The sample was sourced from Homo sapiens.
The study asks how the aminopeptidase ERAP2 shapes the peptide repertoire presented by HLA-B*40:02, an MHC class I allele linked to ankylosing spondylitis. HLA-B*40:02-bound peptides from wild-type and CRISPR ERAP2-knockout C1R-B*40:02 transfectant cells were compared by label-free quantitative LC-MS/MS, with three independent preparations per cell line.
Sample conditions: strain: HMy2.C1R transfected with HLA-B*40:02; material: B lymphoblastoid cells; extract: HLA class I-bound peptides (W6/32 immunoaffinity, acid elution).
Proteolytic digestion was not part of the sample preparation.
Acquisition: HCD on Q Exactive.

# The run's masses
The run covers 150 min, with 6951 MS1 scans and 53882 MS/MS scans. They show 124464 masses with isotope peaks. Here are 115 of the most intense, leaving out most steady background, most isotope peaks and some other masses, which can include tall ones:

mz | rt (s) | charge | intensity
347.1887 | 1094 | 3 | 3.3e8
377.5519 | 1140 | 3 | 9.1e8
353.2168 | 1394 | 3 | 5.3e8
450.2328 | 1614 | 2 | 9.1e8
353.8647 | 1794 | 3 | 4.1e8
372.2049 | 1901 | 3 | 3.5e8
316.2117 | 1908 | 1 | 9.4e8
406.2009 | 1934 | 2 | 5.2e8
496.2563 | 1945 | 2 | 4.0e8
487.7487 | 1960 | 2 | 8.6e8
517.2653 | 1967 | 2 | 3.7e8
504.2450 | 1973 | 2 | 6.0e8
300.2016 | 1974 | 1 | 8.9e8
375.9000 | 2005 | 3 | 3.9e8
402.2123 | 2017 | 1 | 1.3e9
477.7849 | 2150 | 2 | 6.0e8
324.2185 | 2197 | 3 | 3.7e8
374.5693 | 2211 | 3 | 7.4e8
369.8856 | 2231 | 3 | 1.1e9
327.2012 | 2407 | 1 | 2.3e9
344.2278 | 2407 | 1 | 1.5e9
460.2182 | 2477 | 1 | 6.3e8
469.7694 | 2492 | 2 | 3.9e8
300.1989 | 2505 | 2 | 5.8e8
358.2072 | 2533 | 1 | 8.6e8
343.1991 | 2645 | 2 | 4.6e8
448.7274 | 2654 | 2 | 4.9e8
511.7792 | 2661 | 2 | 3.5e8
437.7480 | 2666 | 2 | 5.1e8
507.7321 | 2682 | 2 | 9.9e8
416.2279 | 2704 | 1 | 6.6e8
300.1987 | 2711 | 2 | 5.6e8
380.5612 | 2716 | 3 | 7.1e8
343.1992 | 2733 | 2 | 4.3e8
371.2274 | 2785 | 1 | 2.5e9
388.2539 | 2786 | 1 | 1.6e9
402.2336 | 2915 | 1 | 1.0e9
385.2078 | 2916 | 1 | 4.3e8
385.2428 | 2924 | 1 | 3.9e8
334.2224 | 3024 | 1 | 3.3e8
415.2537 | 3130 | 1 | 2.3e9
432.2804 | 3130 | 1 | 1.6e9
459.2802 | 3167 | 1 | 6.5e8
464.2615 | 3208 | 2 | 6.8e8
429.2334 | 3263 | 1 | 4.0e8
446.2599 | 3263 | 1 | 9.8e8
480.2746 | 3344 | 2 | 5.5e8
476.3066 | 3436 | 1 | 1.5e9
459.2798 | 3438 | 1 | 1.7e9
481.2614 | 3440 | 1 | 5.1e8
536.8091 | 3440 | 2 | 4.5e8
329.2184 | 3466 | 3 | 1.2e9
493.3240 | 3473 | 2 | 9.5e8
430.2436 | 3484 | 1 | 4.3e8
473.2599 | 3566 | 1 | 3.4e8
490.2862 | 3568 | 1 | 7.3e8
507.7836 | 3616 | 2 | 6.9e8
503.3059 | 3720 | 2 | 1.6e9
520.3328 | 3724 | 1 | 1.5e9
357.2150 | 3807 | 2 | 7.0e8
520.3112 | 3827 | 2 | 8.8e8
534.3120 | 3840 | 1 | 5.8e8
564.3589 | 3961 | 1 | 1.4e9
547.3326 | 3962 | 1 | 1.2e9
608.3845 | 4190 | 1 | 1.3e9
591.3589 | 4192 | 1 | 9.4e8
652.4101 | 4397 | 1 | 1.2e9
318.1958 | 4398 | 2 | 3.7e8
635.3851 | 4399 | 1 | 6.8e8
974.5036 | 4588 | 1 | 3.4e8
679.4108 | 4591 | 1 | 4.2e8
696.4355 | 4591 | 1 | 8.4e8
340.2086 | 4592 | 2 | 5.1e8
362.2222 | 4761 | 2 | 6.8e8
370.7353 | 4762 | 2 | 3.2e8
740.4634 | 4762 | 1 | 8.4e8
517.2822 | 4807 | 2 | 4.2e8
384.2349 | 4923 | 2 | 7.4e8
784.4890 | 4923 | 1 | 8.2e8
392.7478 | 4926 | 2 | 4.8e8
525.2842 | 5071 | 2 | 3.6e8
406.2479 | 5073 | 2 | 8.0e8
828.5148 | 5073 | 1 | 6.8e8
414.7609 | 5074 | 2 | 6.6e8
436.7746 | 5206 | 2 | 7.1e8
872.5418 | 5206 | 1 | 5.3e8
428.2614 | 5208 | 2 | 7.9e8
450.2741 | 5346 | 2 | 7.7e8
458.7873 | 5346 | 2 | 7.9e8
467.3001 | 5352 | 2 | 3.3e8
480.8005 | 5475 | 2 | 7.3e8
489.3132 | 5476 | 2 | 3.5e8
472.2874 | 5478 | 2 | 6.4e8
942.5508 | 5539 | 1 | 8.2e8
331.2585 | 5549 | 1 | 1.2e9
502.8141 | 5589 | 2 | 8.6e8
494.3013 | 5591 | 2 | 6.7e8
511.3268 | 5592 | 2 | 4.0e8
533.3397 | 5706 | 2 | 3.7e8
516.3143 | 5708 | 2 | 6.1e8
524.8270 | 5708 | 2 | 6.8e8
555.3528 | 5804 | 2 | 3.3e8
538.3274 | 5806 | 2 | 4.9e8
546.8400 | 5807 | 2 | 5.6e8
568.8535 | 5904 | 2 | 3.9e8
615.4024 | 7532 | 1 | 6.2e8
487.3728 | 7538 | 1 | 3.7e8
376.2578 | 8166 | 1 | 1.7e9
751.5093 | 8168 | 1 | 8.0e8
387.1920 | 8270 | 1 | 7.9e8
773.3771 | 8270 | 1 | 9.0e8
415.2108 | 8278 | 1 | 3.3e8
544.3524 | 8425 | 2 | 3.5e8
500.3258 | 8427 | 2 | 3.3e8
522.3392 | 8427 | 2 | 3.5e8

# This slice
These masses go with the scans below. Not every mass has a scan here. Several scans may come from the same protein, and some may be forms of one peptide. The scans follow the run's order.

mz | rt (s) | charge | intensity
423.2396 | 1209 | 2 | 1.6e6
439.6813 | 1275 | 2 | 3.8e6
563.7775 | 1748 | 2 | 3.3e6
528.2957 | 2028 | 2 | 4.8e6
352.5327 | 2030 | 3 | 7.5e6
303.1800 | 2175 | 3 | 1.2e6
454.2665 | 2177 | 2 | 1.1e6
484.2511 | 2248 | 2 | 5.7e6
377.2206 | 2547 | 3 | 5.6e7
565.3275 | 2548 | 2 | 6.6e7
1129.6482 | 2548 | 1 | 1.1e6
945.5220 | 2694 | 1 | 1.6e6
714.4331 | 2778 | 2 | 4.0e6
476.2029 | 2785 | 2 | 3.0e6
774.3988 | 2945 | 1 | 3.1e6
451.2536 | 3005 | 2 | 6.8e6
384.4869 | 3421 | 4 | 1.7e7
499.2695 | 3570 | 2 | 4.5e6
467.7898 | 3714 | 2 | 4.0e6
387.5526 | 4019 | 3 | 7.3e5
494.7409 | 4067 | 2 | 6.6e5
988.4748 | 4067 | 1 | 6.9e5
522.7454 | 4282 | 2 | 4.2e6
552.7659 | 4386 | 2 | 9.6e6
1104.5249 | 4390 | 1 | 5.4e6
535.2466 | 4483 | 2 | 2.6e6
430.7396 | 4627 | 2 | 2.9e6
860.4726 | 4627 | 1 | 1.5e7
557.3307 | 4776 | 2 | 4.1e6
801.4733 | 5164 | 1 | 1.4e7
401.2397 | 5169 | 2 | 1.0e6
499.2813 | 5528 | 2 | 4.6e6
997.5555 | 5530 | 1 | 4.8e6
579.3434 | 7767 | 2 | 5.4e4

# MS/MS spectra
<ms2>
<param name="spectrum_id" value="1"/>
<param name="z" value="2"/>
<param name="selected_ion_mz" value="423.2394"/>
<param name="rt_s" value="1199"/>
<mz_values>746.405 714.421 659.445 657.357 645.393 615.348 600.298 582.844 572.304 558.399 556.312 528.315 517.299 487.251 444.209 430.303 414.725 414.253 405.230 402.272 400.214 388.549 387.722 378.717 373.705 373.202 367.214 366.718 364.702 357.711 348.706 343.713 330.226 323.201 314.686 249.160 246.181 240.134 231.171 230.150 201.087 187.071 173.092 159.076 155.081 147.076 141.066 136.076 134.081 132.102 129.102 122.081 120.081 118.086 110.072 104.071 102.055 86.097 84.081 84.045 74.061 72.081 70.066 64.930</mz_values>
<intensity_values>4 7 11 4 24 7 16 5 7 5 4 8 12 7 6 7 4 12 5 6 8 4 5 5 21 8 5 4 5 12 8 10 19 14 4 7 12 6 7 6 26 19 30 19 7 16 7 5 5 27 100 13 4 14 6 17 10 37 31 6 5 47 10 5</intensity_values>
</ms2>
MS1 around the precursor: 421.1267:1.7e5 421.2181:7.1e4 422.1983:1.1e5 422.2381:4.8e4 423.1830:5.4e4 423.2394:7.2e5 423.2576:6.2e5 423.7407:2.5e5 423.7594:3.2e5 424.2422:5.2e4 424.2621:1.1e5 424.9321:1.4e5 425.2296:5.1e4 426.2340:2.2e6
Identified fragments:
y1 +V: 118.086
y2 +K: 246.181
y4 +GV: 402.272
y5 +D: 517.299
y6 +K: 645.393
y6 2+: 323.201
y7 2+ +E: 387.722
b2 +AE: 201.087
b4 +KD: 444.209
b6 +GV: 600.298
b7 2+ +K: 364.702
y6-NH3 2+: 314.686
y7-H2O 2+: 378.717
a2: 173.092
a6: 572.304
precursor-NH3 2+: 414.725
Imm-V: 72.081
Imm-E-H2O: 84.045
Imm-K-NH3: 84.081
Imm-E: 102.055
Peptide: AEKDGVKV [0.99]
Source protein: Ubiquitin-conjugating enzyme E2 R2 (UBE2R2, Q712K3)
Looks chimeric with: GETKAKVL, 2+, precursor 423.26. Ions: y1 132.102, b2 187.071, y2 231.171, y4 430.303, b5 487.251, y5 558.399, b6 615.348, y6 659.445

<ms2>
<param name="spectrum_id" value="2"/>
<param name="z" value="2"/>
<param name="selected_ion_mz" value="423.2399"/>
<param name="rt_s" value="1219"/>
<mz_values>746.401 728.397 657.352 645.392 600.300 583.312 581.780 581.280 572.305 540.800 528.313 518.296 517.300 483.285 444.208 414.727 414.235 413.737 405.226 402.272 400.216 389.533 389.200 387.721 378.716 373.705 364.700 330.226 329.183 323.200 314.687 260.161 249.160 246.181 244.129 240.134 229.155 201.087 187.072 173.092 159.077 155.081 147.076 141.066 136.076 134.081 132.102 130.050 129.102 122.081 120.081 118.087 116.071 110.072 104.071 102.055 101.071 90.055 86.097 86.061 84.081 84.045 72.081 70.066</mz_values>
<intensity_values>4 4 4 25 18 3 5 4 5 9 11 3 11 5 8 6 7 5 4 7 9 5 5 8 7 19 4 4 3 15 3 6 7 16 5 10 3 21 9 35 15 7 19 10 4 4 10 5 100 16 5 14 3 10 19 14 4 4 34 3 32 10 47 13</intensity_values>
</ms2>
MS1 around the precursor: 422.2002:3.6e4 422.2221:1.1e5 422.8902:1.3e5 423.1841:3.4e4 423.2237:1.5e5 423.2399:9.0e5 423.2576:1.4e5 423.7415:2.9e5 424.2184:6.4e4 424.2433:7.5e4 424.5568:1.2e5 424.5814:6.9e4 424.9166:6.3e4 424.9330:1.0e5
Same precursor as scan 1 and at about the same time. Recurring here: that scan's b7 2+, y1, y2, y4, y5, y6, y6 2+ and y7 2+.
Identified fragments:
y1 +V: 118.087
y2 +K: 246.181
y4 +GV: 402.272
y5 +D: 517.300
y6 +K: 645.392
y6 2+: 323.200
y7 2+ +E: 387.721
b2 +AE: 201.087
b3 +K: 329.183
b4 +D: 444.208
b6 +GV: 600.300
b7 +K: 728.397
b7 2+: 364.700
y2-NH3: 229.155
y6-NH3 2+: 314.687
y7-H2O 2+: 378.716
a2: 173.092
a6: 572.305
precursor-H2O 2+: 414.235
precursor-NH3 2+: 414.727
Imm-V: 72.081
Imm-E-H2O: 84.045
Imm-K-NH3: 84.081
Imm-E: 102.055
Peptide: AEKDGVKV [0.99]
Source protein: Ubiquitin-conjugating enzyme E2 R2 (UBE2R2, Q712K3)

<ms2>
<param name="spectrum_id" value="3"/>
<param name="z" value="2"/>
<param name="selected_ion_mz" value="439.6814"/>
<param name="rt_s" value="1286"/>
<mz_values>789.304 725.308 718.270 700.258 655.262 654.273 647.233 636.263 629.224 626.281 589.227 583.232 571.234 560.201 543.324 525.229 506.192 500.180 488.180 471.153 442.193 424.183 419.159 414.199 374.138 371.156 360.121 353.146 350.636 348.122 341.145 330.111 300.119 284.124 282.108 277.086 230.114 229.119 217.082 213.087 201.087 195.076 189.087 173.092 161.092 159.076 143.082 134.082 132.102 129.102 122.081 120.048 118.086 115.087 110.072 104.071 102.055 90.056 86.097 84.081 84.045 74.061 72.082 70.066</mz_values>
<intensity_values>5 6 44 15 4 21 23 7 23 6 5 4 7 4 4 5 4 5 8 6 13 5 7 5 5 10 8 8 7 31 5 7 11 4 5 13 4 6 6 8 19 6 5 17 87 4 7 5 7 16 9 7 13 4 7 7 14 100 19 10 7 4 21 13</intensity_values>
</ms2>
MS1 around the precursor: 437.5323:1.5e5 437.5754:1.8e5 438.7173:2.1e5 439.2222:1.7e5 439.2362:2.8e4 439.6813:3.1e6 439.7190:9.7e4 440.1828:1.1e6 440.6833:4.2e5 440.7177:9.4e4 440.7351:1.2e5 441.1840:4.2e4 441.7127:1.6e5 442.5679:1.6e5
Identified fragments:
y1 +A: 90.056
y2 +A: 161.092
b2 +AE: 201.087
b3 +M[+15.9949]: 348.122
b5 +PD: 560.201
b6 +S: 647.233
b7 +A: 718.270
b8 +A: 789.304
y2-H2O: 143.082
b3-CH4SO: 284.124
b3-H2O: 330.111
b6-CH4SO: 583.232
b6-H2O: 629.224
b7-CH4SO: 654.273
b7-H2O: 700.258
b8-CH4SO: 725.308
a2: 173.092
SA internal: 159.076
PD internal: 213.087
SAA internal: 230.114
EM[+15.9949] internal: 277.086
PDS-H2O internal: 282.108
PDS internal: 300.119
M[+15.9949]PD internal: 360.121
PDSA internal: 371.156
EM[+15.9949]P internal: 374.138
PDSAA internal: 442.193
Imm-P: 70.066
Imm-E-H2O: 84.045
Imm-E: 102.055
Peptide: AEM[+15.9949]PDSAAA [0.99]
Source protein: Gasdermin-E (GSDME, O60443)

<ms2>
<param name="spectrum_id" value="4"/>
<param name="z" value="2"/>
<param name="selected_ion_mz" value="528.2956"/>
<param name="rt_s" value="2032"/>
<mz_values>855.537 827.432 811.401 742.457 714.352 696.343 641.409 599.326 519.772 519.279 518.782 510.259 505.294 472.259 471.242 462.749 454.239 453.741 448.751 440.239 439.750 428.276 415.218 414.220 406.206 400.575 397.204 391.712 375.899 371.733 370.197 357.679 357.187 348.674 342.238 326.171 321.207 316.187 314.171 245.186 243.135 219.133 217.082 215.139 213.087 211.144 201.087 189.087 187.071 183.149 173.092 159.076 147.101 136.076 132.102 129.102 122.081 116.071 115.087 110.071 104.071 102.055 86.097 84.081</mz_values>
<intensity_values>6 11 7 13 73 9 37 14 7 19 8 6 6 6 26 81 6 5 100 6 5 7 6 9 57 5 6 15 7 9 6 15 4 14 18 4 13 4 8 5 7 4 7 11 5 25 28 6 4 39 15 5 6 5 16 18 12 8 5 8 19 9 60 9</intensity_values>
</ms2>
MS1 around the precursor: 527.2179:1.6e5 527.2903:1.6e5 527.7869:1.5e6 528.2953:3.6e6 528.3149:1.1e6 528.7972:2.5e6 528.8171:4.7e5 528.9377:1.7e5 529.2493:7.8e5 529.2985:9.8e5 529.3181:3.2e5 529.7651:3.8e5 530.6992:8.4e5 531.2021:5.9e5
Identified fragments:
y1 +L: 132.102
y2 +I: 245.186
y3 +P: 342.238
b2 +AE: 201.087
b3 +R: 357.187
b5 +NK: 599.326
b6 +D: 714.352
b6 2+: 357.679
b7 +P: 811.401
b7 2+: 406.206
b8 2+ +I: 462.749
b6-H2O: 696.343
b6-H2O 2+: 348.674
b7-H2O 2+: 397.204
b8-H2O 2+: 453.741
b8-NH3 2+: 454.239
a2: 173.092
PI-CO internal: 183.149
PI internal: 211.144
DP internal: 213.087
DPI internal: 326.171
Imm-K-NH3: 84.081
Imm-L/I: 86.097
Imm-E: 102.055
Peptide: AERNKDPIL [0.99]
Source protein: Methyltransferase-like 26 (METTL26, Q96S19)

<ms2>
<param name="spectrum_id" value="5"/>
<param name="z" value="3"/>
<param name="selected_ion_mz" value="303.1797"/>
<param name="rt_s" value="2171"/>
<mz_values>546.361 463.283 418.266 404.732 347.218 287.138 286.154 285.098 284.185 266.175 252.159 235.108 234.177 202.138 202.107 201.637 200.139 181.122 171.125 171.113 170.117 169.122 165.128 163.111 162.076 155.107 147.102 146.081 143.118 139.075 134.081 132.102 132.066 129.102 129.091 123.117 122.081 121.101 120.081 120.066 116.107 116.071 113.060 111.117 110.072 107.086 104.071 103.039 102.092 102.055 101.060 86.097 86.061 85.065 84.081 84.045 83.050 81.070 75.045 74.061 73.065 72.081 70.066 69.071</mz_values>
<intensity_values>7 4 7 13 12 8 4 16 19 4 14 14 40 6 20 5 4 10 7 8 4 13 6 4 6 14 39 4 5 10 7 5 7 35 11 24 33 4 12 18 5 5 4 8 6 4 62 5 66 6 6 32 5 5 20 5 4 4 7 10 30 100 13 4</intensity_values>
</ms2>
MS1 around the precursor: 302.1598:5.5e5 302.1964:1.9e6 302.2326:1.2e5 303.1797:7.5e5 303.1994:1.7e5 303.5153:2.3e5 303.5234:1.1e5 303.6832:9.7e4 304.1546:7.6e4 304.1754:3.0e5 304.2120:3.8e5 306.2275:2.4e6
Identified fragments:
y1 +T: 120.066
y4 +AKV: 418.266
y5 +K: 546.361
y6 2+ +F: 347.218
y7 2+ +D: 404.732
y1-H2O: 102.055
Imm-V: 72.081
Imm-T: 74.061
Imm-K-NH3: 84.081
Imm-F: 120.081
Peptide: VDFKAKVT [0.99]
Source protein: Hypoxia up-regulated protein 1 (HYOU1, Q9Y4L1)

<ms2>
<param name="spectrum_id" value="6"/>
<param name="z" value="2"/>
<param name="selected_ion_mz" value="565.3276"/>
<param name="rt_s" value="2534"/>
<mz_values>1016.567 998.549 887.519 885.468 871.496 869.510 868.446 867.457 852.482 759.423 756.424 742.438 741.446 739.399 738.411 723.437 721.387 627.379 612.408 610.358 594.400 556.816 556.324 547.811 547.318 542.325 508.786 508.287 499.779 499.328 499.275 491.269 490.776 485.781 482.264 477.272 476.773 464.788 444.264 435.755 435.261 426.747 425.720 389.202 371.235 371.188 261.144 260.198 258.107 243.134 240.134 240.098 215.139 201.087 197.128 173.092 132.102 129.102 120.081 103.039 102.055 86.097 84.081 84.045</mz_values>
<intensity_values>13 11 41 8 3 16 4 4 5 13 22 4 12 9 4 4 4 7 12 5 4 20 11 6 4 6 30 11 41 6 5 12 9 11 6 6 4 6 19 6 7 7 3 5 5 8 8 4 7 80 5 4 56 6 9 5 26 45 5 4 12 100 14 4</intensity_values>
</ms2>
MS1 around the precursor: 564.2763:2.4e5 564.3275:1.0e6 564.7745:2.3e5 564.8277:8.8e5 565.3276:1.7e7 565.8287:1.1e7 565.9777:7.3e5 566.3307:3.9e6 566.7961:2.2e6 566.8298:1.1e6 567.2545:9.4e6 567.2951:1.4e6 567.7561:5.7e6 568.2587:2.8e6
Identified fragments:
y1 +L: 132.102
y2 +E: 261.144
y3 +Q: 389.202
y6 +KIE: 759.423
y7 +K: 887.519
y7 2+: 444.264
y8 +E: 1016.567
y8 2+: 508.786
b2 +LE: 243.134
b4 +KK: 499.328
b5 +I: 612.408
b6 +E: 741.446
b7 +Q: 869.510
b7 2+: 435.261
b8 +E: 998.549
b8 2+: 499.779
y3-H2O: 371.188
y7-NH3 2+: 435.755
b5-H2O: 594.400
b6-H2O: 723.437
b7-NH3: 852.482
b7-NH3 2+: 426.747
b8-H2O 2+: 490.776
b8-NH3 2+: 491.269
a2: 215.139
precursor-H2O 2+: 556.324
precursor-NH3 2+: 556.816
EQ-H2O internal: 240.098
EQ internal: 258.107
Imm-E-H2O: 84.045
Imm-K-NH3: 84.081
Imm-L/I: 86.097
Imm-E: 102.055
Peptide: LEKKIEQEL [0.99]
Source protein: Charged multivesicular body protein 4b (CHMP4B, Q9H444)

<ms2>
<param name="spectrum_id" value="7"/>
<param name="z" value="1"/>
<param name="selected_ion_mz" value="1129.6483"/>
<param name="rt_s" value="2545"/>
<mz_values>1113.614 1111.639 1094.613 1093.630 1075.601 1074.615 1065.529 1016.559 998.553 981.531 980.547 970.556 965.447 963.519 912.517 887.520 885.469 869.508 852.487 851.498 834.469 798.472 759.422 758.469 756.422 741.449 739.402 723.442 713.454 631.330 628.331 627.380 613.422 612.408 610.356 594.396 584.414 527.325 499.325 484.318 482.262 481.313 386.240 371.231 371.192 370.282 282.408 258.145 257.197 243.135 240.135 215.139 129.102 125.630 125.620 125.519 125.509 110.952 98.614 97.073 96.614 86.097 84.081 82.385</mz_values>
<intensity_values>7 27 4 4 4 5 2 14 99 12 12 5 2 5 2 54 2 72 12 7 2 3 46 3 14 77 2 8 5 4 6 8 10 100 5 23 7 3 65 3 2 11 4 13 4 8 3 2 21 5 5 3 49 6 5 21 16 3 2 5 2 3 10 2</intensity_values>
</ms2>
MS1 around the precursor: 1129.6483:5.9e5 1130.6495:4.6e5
The same neutral mass as scan 6, in a different charge state and at about the same time. Shared peaks include that scan's b4, b5, b6, b7, b8, y6, y7 and y8.
Identified fragments:
y5: 631.330
y6 +K: 759.422
y7 +K: 887.520
y8 +E: 1016.559
b2 +LE: 243.135
b3 +K: 371.231
b4 +K: 499.325
b5 +I: 612.408
b6 +E: 741.449
b7 +Q: 869.508
b8 +E: 998.553
y3-H2O: 371.192
b4-H2O: 481.313
b5-H2O: 594.396
b6-H2O: 723.442
b7-H2O: 851.498
b7-NH3: 852.487
b8-H2O: 980.547
b8-NH3: 981.531
a2: 215.139
a5: 584.414
a6: 713.454
a8: 970.556
precursor-H2O: 1111.639
EK-H2O internal: 240.135
KK internal: 257.197
EK internal: 258.145
KKI internal: 370.282
EKK internal: 386.240
Imm-K-NH3: 84.081
Imm-L/I: 86.097
Peptide: LEKKIEQEL [0.99]
Source protein: Charged multivesicular body protein 4b (CHMP4B, Q9H444)

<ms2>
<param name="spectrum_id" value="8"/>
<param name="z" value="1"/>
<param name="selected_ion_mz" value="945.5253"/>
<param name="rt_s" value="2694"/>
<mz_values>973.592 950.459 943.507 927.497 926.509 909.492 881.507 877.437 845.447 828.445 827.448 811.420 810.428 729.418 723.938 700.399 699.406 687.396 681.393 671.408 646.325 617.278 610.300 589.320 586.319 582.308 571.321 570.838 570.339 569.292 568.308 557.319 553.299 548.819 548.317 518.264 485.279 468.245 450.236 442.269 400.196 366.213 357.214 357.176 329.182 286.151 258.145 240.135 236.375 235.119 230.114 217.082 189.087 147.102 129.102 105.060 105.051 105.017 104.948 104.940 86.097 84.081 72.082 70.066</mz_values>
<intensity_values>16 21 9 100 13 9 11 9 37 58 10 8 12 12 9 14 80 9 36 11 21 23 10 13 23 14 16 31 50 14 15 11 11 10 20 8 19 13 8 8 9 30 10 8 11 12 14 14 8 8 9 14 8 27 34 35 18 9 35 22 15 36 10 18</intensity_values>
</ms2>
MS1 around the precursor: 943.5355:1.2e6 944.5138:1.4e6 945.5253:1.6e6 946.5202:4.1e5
Identified fragments:
y5: 589.320
b2 +KE: 258.145
b3 +V: 357.214
b5 +QT: 586.319
b6 +I: 699.406
b7 +E: 828.445
b4-NH3: 468.245
b5-H2O: 568.308
b5-NH3: 569.292
b6-H2O: 681.393
b7-NH3: 811.420
a6: 671.408
VQT internal: 329.182
EVQ internal: 357.176
VQTI internal: 442.269
Imm-V: 72.082
Imm-K-NH3: 84.081
Imm-L/I: 86.097
Peptide: KEVQTIEV [0.99]
Source protein: THO complex subunit 6 (THOC6, Q86W42)

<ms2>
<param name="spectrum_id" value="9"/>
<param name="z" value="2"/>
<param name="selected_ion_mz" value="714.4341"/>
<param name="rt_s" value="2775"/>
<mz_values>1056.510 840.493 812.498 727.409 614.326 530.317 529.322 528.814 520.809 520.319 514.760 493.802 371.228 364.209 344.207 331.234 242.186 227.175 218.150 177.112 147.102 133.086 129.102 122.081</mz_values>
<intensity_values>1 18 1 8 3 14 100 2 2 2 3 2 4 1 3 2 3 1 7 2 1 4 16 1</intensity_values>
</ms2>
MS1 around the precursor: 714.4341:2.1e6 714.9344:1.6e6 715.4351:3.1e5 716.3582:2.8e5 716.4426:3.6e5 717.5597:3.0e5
Identified fragments: none made
Peptide: not identified

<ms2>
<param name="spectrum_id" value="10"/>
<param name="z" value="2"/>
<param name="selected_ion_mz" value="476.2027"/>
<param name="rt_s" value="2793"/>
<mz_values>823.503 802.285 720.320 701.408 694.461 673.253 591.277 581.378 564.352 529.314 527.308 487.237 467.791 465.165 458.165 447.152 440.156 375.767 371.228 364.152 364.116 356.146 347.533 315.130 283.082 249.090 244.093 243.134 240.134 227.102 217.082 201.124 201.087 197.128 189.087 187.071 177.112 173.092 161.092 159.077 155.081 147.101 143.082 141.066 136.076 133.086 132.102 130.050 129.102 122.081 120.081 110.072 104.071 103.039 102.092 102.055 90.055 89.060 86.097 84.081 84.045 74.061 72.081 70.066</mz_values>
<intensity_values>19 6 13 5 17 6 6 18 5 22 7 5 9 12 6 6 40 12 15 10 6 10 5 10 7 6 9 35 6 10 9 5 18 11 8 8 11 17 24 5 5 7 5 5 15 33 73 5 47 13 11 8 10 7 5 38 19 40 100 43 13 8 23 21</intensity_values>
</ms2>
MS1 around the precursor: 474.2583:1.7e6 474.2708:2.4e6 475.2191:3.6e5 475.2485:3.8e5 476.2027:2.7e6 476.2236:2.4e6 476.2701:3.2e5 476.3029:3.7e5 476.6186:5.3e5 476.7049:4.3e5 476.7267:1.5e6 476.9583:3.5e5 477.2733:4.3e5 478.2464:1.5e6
Identified fragments:
y1 +L: 132.102
y4 +PEE: 487.237
b2 +SE: 217.082
b3 +M[+15.9949]: 364.116
b4 +T: 465.165
y2-H2O: 243.134
b4-H2O: 447.152
b6-H2O: 673.253
b7-H2O: 802.285
a2: 189.087
PEE internal: 356.146
Imm-P: 70.066
Imm-T: 74.061
Imm-E-H2O: 84.045
Imm-L/I: 86.097
Imm-E: 102.055
Peptide: SEM[+15.9949]TPEEL [0.95]
Source protein: Small nuclear ribonucleoprotein Sm D2 (SNRPD2, P62316)
Looks chimeric with: KELPRPVL, 2+, precursor 476.30. Ions: b3 371.228, y5 581.378, y6 694.461, y7 823.503

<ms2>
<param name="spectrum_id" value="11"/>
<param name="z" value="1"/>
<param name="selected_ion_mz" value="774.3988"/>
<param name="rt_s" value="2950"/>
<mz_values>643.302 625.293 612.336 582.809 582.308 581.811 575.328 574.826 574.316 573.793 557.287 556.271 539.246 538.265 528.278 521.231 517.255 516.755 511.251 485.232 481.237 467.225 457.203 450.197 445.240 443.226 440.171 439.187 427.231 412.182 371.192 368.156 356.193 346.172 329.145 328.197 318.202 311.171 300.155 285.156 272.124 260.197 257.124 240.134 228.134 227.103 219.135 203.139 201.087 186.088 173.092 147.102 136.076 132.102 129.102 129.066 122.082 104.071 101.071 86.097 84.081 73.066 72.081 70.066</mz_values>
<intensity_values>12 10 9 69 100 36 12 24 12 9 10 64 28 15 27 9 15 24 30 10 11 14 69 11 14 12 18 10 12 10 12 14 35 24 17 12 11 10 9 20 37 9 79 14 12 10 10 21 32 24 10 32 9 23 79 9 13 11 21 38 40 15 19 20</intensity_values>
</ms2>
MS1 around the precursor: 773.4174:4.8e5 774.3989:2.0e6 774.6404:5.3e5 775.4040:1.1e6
Identified fragments:
y1 +L: 132.102
y2 +S: 219.135
y3 +V: 318.202
y6 +AGQ: 574.316
b2 +AE: 201.087
b3 +A: 272.124
b4 +G: 329.145
b5 +Q: 457.203
b6 +V: 556.271
b7 +S: 643.302
y6-NH3: 557.287
b5-H2O: 439.187
b5-NH3: 440.171
b6-H2O: 538.265
b6-NH3: 539.246
b7-H2O: 625.293
a2: 173.092
a6: 528.278
AGQ internal: 257.124
GQV internal: 285.156
AGQV internal: 356.193
Imm-V: 72.081
Imm-L/I: 86.097
Imm-Q: 101.071
Peptide: AEAGQVSL [0.99]
Source protein: Signal transducer and activator of transcription 6 (STAT6, P42226)

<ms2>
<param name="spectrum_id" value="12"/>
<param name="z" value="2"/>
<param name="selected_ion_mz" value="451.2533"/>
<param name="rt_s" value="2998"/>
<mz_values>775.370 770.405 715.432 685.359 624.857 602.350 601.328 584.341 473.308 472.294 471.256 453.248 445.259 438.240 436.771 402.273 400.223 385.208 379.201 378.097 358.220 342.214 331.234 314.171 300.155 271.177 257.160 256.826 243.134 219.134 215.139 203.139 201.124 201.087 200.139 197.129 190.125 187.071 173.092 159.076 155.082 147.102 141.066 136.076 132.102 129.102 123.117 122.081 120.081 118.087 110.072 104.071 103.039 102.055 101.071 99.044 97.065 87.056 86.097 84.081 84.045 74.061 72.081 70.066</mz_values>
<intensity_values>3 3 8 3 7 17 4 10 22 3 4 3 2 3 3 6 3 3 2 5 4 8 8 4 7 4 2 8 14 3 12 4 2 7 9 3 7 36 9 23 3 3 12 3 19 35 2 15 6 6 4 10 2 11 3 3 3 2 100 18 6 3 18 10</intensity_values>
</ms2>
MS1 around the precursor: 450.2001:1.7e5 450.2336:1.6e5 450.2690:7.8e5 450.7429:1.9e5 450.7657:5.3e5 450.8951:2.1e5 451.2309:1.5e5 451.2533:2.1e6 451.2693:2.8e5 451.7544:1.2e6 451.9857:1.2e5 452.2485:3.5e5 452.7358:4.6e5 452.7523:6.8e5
Identified fragments:
y1 +L: 132.102
y2 +A: 203.139
y3 +K: 331.234
y4 +A: 402.273
y5 +A: 473.308
y6 +E: 602.350
y7 +L: 715.432
y7 2+: 358.220
b2 +GE: 187.071
b3 +L: 300.155
b8: 770.405
y6-H2O: 584.341
a2: 159.076
EA-CO internal: 173.092
AK internal: 200.139
EA internal: 201.087
EL-CO internal: 215.139
EL internal: 243.134
AAK internal: 271.177
LEA internal: 314.171
AAKA internal: 342.214
LEAA internal: 385.208
Imm-E-H2O: 84.045
Imm-K-NH3: 84.081
Imm-L/I: 86.097
Imm-E: 102.055
Peptide: GELEAAKAL [0.99]
Source protein: Signal transducer and activator of transcription 6 (STAT6, P42226)

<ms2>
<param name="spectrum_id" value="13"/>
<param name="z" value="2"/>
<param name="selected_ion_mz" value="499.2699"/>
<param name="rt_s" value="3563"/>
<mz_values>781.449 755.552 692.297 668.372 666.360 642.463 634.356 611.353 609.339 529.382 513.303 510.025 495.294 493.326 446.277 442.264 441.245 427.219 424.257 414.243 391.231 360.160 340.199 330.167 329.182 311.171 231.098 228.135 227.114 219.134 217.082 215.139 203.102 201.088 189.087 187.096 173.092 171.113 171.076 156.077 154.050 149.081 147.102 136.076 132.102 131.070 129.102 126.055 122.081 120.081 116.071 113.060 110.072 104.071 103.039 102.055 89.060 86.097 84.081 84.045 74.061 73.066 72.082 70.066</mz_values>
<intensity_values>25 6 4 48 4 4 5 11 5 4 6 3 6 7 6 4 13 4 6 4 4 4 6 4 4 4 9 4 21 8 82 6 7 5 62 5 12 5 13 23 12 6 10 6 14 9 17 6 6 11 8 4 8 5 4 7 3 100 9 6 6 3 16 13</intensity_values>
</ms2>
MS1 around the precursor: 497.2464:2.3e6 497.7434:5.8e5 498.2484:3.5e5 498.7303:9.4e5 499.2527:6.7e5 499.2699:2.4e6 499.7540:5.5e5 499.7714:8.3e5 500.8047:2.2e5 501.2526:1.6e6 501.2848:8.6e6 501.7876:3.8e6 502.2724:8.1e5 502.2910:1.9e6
Identified fragments:
y1 +H: 156.077
y2 +A: 227.114
y3 +I: 340.199
y4 +T: 441.245
y6 +GI: 611.353
y7 +G: 668.372
y8 +I: 781.449
y8 2+: 391.231
b2 +SE: 217.082
b3 +I: 330.167
a2: 189.087
IG internal: 171.113
IT internal: 215.139
IGG internal: 228.135
GGIT internal: 329.182
Imm-T: 74.061
Imm-E-H2O: 84.045
Imm-L/I: 86.097
Imm-E: 102.055
Imm-H: 110.072
Peptide: SEIGGITIAH [0.99]
Source protein: Signal transducer and activator of transcription 6 (STAT6, P42226)

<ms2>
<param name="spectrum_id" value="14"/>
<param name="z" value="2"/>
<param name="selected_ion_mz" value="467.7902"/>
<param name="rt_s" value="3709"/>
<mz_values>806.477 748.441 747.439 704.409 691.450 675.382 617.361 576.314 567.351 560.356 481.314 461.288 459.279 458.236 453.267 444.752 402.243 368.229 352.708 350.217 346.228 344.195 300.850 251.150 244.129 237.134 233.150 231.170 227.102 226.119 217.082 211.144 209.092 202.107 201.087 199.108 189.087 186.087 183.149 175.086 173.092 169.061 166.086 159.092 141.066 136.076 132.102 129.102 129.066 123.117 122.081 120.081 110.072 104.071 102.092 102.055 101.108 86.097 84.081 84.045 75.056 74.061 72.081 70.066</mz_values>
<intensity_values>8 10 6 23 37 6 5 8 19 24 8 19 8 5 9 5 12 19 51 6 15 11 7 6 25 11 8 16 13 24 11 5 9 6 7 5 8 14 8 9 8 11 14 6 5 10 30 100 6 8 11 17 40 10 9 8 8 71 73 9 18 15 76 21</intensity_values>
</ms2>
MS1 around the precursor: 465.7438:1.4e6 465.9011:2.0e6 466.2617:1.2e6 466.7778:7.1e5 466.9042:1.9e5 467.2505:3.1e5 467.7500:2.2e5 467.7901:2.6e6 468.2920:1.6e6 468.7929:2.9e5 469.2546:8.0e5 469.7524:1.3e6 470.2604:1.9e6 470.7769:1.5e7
Identified fragments:
y1 +L: 132.102
y2 +V: 231.170
y3 +H: 368.229
y4 +L: 481.314
y6 +PI: 691.450
y6 2+: 346.228
y7 +D: 806.477
b2 +KD: 244.129
b5 +PIL: 567.351
b6 +H: 704.409
b6 2+: 352.708
b7 2+ +V: 402.243
y3-H2O: 350.217
b2-H2O: 226.119
b2-NH3: 227.102
b6-NH3 2+: 344.195
a1: 101.108
precursor-NH3 2+: 459.279
PI-CO internal: 183.149
PI internal: 211.144
HV internal: 237.134
LH internal: 251.150
PILH internal: 461.288
PILHV internal: 560.356
Imm-P: 70.066
Imm-V: 72.081
Imm-K-NH3: 84.081
Imm-L/I: 86.097
Imm-H: 110.072
Peptide: KDPILHVL [0.99]
Source protein: Methyltransferase-like 26 (METTL26, Q96S19)

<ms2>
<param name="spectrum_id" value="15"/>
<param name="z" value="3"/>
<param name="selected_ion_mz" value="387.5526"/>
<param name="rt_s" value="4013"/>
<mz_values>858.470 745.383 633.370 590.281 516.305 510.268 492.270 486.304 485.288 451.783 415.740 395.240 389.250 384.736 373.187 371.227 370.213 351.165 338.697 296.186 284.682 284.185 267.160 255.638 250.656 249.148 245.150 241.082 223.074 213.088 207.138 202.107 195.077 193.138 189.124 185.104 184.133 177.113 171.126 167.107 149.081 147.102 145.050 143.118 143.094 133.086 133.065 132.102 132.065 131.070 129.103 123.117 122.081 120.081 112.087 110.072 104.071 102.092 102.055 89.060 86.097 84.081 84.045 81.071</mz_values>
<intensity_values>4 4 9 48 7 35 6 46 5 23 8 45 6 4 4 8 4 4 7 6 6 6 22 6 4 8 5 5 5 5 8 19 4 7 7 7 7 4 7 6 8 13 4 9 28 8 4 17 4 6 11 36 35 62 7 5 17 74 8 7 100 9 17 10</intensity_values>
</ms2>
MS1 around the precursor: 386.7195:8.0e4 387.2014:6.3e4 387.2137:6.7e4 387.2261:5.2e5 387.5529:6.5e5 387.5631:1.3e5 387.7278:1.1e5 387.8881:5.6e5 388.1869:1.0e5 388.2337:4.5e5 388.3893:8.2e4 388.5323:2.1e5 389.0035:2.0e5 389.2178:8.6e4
Identified fragments:
y1 +L: 132.102
y3 +RT: 389.250
y4 +P: 486.304
y5 +F: 633.370
y6 2+ +R: 395.240
y7 2+ +I: 451.783
y8 2+ +E: 516.305
b2-H2O: 241.082
b4-H2O: 510.268
b4-H2O 2+: 255.638
a1: 102.055
Imm-E-H2O: 84.045
Imm-L/I: 86.097
Imm-R-NH3: 112.087
Imm-F: 120.081
Peptide: EEIRFPRTL [0.99]
Source protein: RAC-beta serine/threonine-protein kinase (AKT2, P31751) (or a close relative)

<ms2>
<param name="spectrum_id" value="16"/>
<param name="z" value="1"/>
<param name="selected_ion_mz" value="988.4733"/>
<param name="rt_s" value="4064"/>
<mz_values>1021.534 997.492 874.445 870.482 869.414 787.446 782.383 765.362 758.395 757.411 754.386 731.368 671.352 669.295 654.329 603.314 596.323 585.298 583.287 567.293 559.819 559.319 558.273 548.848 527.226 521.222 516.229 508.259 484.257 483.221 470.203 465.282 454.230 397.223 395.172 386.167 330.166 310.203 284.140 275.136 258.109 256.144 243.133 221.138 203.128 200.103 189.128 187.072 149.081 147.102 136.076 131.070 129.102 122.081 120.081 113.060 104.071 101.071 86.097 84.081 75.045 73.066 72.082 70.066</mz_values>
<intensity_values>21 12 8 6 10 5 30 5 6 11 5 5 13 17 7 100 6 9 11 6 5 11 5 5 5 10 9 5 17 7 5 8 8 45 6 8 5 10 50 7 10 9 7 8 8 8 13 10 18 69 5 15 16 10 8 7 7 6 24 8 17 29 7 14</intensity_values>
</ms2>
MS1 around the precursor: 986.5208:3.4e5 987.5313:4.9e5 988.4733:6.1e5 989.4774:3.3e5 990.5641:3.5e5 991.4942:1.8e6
Identified fragments:
y5: 603.314
y6 +Q: 731.368
b2 +GE: 187.072
b3 +A: 258.109
b4 +Q: 386.167
b5 +P: 483.221
b6 +W: 669.295
b7 +L: 782.383
b8 +S: 869.414
y5-H2O: 585.298
b7-NH3: 765.362
a7: 754.386
PWL internal: 397.223
PWLS internal: 484.257
Imm-P: 70.066
Imm-L/I: 86.097
Imm-Q: 101.071
Peptide: GEAQPWLST [0.99]
Source protein: Interferon regulatory factor 2-binding protein 2 (IRF2BP2, Q7Z5L9)

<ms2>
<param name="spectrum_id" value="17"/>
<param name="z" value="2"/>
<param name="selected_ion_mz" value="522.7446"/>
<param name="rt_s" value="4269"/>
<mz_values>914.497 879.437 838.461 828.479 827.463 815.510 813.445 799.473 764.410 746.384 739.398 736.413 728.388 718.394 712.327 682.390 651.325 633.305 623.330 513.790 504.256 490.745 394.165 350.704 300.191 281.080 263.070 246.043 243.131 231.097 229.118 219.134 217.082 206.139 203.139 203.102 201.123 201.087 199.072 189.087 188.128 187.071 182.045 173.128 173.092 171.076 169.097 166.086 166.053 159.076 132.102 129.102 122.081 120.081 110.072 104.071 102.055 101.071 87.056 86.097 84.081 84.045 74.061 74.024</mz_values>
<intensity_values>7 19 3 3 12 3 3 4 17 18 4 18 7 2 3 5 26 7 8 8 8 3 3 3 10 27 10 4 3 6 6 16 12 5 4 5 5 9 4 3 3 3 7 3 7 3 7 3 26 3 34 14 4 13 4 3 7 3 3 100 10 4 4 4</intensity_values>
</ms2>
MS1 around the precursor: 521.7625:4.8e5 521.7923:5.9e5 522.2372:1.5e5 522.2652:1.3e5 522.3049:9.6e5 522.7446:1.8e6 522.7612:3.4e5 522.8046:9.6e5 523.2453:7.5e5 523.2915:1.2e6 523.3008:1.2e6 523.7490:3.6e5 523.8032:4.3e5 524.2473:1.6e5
Identified fragments:
y1 +M[+15.9949]: 166.053
y2 +D: 281.080
y3 +I: 394.165
b4: 504.256
b5 +F: 651.325
b6 +I: 764.410
b7 +D: 879.437
y2-CH4SO: 217.082
y2-H2O: 263.070
a5: 623.330
a6: 736.413
precursor-CH4SO 2+: 490.745
ID-CO internal: 201.123
ID internal: 229.118
Imm-E-H2O: 84.045
Imm-L/I: 86.097
Imm-E: 102.055
Imm-F: 120.081
Peptide: REFAFIDM[+15.9949] [0.99]
Source protein: Gasdermin-E (GSDME, O60443)

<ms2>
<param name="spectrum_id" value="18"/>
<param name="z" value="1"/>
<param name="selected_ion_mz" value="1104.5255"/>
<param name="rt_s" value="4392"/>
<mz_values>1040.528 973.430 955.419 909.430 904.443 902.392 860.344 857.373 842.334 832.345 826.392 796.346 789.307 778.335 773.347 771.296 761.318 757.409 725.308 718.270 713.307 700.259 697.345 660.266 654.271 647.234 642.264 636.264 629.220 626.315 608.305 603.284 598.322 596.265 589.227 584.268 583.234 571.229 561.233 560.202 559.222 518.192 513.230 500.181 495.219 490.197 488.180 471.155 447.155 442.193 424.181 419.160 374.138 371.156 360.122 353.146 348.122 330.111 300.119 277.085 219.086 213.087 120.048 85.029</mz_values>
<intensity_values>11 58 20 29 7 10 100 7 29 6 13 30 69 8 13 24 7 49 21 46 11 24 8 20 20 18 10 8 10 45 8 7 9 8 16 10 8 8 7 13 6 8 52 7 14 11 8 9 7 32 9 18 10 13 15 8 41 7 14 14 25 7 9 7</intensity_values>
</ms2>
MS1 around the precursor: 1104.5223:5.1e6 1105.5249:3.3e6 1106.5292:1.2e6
Compared with scan 3, this peptide measures about 226.17 Da heavier. The peaks in common include that scan's b3, b5, b6, b7 and b8.
Identified fragments:
y8: 757.409
y9 +M[+15.9949]: 904.443
b3 +AEM[+15.9949]: 348.122
b5 +PD: 560.202
b6 +S: 647.234
b7 +A: 718.270
b8 +A: 789.307
b9 +A: 860.344
b10 +L: 973.430
b6-CH4SO: 583.234
b6-H2O: 629.220
b7-CH4SO: 654.271
b7-H2O: 700.259
b8-CH4SO: 725.308
b8-H2O: 771.296
b9-CH4SO: 796.346
b9-H2O: 842.334
b10-CH4SO: 909.430
b10-H2O: 955.419
a8: 761.318
a9: 832.345
precursor-CH4SO: 1040.528
PD internal: 213.087
EM[+15.9949] internal: 277.085
PDS internal: 300.119
M[+15.9949]PD internal: 360.122
PDSA internal: 371.156
EM[+15.9949]P internal: 374.138
PDSAA internal: 442.193
M[+15.9949]PDS internal: 447.155
PDSAAA internal: 513.230
Peptide: AEM[+15.9949]PDSAAALL [0.99]
Source protein: Gasdermin-E (GSDME, O60443)

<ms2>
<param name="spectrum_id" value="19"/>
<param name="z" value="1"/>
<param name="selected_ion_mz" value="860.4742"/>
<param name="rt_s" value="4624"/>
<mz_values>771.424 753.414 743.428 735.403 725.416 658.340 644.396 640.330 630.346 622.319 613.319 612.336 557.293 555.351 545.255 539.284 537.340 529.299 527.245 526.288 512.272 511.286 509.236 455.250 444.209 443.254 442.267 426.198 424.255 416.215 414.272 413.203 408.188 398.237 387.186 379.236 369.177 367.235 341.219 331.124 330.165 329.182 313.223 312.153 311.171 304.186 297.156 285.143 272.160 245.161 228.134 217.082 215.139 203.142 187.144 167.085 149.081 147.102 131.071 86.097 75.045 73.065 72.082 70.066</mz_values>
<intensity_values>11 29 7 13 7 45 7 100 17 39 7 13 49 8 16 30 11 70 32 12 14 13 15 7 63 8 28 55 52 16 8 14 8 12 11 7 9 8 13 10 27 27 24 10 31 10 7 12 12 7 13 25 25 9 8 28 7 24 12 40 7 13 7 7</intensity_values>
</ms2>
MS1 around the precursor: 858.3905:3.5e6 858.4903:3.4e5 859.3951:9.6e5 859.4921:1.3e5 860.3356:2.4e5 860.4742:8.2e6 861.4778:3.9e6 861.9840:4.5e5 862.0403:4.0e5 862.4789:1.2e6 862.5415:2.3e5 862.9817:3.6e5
Relative to scan 13, this peptide measures about 137.06 Da lighter. The peaks in common include scan 13's b2 and b3. Shifted by that mass: that scan's y3 to 203.142 (y2 here), y4 to 304.186 (y3 here), y8 to 644.396 (y7 here).
Identified fragments:
y2 +IA: 203.142
y3 +T: 304.186
y7: 644.396
b2 +SE: 217.082
b3 +I: 330.165
b4 +G: 387.186
b5 +G: 444.209
b6 +I: 557.293
b7 +T: 658.340
b8 +I: 771.424
b4-H2O: 369.177
b5-H2O: 426.198
b6-H2O: 539.284
b7-H2O: 640.330
b8-H2O: 753.414
a5: 416.215
a6: 529.299
a7: 630.346
a8: 743.428
IT-CO internal: 187.144
IT internal: 215.139
IGG internal: 228.134
GIT internal: 272.160
GGIT internal: 329.182
IGGI internal: 341.219
Imm-L/I: 86.097
Peptide: SEIGGITIA [0.99]
Source protein: Signal transducer and activator of transcription 6 (STAT6, P42226) (or a close relative)

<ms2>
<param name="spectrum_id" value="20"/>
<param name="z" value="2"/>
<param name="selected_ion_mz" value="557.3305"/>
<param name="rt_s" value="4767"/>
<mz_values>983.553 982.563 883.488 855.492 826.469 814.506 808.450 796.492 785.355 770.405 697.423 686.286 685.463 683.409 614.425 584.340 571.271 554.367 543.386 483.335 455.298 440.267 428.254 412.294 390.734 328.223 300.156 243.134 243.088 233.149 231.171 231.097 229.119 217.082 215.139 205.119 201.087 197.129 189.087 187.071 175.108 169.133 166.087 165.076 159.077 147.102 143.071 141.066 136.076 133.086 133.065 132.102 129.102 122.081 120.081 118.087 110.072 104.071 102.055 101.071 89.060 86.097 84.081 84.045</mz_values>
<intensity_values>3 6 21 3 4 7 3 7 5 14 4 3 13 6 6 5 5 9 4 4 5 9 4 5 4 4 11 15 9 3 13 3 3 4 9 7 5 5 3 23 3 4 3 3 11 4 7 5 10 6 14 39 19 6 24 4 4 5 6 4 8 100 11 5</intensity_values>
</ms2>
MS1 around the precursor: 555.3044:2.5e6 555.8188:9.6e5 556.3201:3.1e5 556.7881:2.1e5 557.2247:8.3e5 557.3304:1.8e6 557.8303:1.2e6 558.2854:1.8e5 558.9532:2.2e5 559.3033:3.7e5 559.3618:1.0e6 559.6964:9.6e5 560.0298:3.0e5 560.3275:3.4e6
Relative to scan 12, the neutral mass is about 212.15 Da heavier. The peaks in common include that scan's b2, b3, b8 and y1. Moved by the same mass: that scan's y3 to 543.386 (y5 here), y4 to 614.425 (y6 here), y5 to 685.463 (y7 here), y6 to 814.506 (y8 here).
Identified fragments:
y1 +L: 132.102
y2 +V: 231.171
y5 +KAL: 543.386
y6 +A: 614.425
y7 +A: 685.463
y8 +E: 814.506
b2 +GE: 187.071
b3 +L: 300.156
b6 +EAA: 571.271
b8 +KA: 770.405
b9 +L: 883.488
b10 +V: 982.563
y8-H2O: 796.492
a2: 159.077
a9: 855.492
EA internal: 201.087
EL-CO internal: 215.139
EL internal: 243.134
KALV internal: 412.294
Imm-E-H2O: 84.045
Imm-K-NH3: 84.081
Imm-L/I: 86.097
Imm-E: 102.055
Peptide: GELEAAKALVL [0.99]
Source protein: Signal transducer and activator of transcription 6 (STAT6, P42226)

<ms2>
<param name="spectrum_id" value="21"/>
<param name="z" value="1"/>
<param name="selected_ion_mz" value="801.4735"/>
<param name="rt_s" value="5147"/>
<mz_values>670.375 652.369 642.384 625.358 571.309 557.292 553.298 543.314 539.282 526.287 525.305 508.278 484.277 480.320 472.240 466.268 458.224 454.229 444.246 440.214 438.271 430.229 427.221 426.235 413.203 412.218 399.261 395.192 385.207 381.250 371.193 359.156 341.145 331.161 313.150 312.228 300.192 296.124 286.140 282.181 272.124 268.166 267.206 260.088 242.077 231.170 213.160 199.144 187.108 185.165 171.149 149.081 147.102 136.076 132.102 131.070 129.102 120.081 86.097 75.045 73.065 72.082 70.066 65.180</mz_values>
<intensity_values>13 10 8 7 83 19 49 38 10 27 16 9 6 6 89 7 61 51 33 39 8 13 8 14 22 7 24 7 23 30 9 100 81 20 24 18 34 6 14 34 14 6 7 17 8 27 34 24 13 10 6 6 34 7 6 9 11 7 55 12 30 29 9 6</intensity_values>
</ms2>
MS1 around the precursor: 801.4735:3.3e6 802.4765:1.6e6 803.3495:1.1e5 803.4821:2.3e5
Identified fragments:
y1 +L: 132.102
y2 +V: 231.170
b3 +GDS: 260.088
b4 +V: 359.156
b5 +I: 472.240
b6 +V: 571.309
b7 +V: 670.375
y2-H2O: 213.160
y3-H2O: 312.228
b4-H2O: 341.145
b5-H2O: 454.229
b6-H2O: 553.298
b7-H2O: 652.369
a4: 331.161
a5: 444.246
a6: 543.314
a7: 642.384
VV-CO internal: 171.149
SV internal: 187.108
VV internal: 199.144
SVI-H2O internal: 282.181
SVI internal: 300.192
SVIV internal: 399.261
Imm-V: 72.082
Imm-L/I: 86.097
Peptide: GDSVIVVL [0.95]
Source protein: Small nuclear ribonucleoprotein Sm D2 (SNRPD2, P62316)

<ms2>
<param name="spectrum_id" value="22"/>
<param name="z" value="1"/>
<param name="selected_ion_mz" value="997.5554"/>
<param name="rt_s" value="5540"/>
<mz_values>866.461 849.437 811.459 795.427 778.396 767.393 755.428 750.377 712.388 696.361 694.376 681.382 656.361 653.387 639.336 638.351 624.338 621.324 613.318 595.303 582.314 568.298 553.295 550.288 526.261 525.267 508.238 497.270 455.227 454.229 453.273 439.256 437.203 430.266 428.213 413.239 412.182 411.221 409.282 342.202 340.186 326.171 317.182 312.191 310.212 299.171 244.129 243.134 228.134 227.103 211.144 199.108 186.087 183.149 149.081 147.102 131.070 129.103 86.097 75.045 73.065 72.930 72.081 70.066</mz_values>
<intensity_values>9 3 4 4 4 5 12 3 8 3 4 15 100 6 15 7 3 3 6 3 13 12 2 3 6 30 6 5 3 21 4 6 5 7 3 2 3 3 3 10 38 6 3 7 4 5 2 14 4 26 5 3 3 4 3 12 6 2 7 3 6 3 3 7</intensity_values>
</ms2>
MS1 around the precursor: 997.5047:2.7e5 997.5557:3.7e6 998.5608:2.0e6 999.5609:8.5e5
Identified fragments:
y3 +NAL: 317.182
y4 +I: 430.266
y6 +PE: 656.361
y7 +V: 755.428
b2 +LE: 243.134
b3 +V: 342.202
b4 +P: 439.256
b5 +E: 568.298
b6 +I: 681.382
b7 +N: 795.427
b8 +A: 866.461
y3-H2O: 299.171
y4-NH3: 413.239
y6-H2O: 638.351
y6-NH3: 639.336
b5-H2O: 550.288
b7-NH3: 778.396
b8-NH3: 849.437
a6: 653.387
NA internal: 186.087
PE-CO internal: 199.108
PE internal: 227.103
IN internal: 228.134
EVP internal: 326.171
PEI internal: 340.186
EINA internal: 428.213
PEIN internal: 454.229
PEINA internal: 525.267
Imm-P: 70.066
Imm-V: 72.081
Imm-L/I: 86.097
Peptide: LEVPEINAL [0.99]
Source protein: THO complex subunit 6 (THOC6, Q86W42)

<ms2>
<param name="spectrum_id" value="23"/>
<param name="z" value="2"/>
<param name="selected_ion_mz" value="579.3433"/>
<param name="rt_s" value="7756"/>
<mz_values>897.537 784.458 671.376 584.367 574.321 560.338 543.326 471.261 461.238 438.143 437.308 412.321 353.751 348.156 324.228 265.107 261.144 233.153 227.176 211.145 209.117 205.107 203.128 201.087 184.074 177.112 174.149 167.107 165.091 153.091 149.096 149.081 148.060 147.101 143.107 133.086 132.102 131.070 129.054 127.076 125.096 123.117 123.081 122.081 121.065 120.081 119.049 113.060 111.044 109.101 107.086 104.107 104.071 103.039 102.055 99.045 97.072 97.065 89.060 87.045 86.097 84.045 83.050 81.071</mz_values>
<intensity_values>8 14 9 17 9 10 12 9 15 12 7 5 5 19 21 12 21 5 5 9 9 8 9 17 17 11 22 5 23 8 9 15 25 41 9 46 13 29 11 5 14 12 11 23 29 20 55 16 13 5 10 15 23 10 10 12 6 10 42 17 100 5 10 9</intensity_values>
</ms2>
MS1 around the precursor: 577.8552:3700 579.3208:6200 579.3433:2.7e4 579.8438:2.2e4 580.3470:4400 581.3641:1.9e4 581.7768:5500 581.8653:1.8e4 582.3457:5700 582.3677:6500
Identified fragments:
y1 +E: 148.060
y2 +I: 261.144
y5 +PLL: 584.367
b2 +AE: 201.087
b3 +F: 348.156
b4 +L: 461.238
b5 +L: 574.321
b6 +P: 671.376
b7 +L: 784.458
b8 +L: 897.537
LLP internal: 324.228
LLPL internal: 437.308
Imm-E-H2O: 84.045
Imm-L/I: 86.097
Imm-E: 102.055
Imm-F: 120.081
Peptide: AEFLLPLLIE [0.99]
Source protein: MMS19 nucleotide excision repair protein homolog (MMS19, Q96T76)

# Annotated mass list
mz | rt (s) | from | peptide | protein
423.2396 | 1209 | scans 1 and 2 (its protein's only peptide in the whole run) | AEKDGVKV | UBE2R2 (rests on one peptide)
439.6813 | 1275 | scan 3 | AEM[+15.9949]PDSAAA | GSDME
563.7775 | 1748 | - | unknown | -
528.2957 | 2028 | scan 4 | AERNKDPIL | METTL26
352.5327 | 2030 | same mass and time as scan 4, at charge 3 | AERNKDPIL | METTL26
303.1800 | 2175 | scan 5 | VDFKAKVT | HYOU1
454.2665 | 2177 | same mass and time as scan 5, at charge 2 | VDFKAKVT | HYOU1
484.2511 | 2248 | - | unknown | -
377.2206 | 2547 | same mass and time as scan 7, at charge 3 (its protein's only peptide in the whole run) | LEKKIEQEL | CHMP4B (rests on one peptide)
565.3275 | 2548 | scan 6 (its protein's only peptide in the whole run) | LEKKIEQEL | CHMP4B (rests on one peptide)
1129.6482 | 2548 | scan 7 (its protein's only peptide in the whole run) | LEKKIEQEL | CHMP4B (rests on one peptide)
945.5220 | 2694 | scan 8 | KEVQTIEV | THOC6
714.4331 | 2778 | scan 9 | unknown | -
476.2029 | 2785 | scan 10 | SEM[+15.9949]TPEEL | SNRPD2
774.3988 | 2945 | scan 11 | AEAGQVSL | STAT6
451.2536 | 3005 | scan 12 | GELEAAKAL | STAT6
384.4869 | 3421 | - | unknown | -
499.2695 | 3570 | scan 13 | SEIGGITIAH | STAT6
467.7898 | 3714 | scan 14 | KDPILHVL | METTL26
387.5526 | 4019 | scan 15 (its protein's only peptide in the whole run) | EEIRFPRTL | AKT2 (or a close relative) (rests on one peptide)
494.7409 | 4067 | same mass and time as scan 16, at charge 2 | GEAQPWLST | IRF2BP2
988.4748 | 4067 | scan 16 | GEAQPWLST | IRF2BP2
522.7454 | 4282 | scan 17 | REFAFIDM[+15.9949] | GSDME
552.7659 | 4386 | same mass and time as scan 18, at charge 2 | AEM[+15.9949]PDSAAALL | GSDME
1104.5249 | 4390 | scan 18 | AEM[+15.9949]PDSAAALL | GSDME
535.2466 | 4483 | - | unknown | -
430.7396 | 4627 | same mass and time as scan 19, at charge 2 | SEIGGITIA | STAT6 (or a close relative)
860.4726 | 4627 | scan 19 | SEIGGITIA | STAT6 (or a close relative)
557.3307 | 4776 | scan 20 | GELEAAKALVL | STAT6
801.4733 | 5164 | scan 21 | GDSVIVVL | SNRPD2
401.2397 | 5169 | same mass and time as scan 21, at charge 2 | GDSVIVVL | SNRPD2
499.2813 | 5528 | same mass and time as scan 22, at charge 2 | LEVPEINAL | THOC6
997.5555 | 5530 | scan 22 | LEVPEINAL | THOC6
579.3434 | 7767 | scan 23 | AEFLLPLLIE | MMS19

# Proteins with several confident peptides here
- Scans 3, 17 and 18: 3 peptides of Gasdermin-E (GSDME, O60443). These scans cover residues 261-268 and 394-404 of its 496 residues.
- Scans 4 and 14: 2 peptides of Methyltransferase-like 26 (METTL26, Q96S19). These scans cover residues 7-18 of its 204 residues.
- Scans 8 and 22: 2 peptides of THO complex subunit 6 (THOC6, Q86W42). These scans cover residues 124-132 and 201-208 of its 341 residues.
- Scans 10 and 21: 2 peptides of Small nuclear ribonucleoprotein Sm D2 (SNRPD2, P62316). These scans cover residues 9-16 and 103-110 of its 118 residues.
- Scans 11, 12, 13, 19 and 20: 5 peptides of Signal transducer and activator of transcription 6 (STAT6, P42226). These scans cover residues 155-162, 188-198 and 566-575 of its 847 residues. 1 of the peptides could also come from a close relative.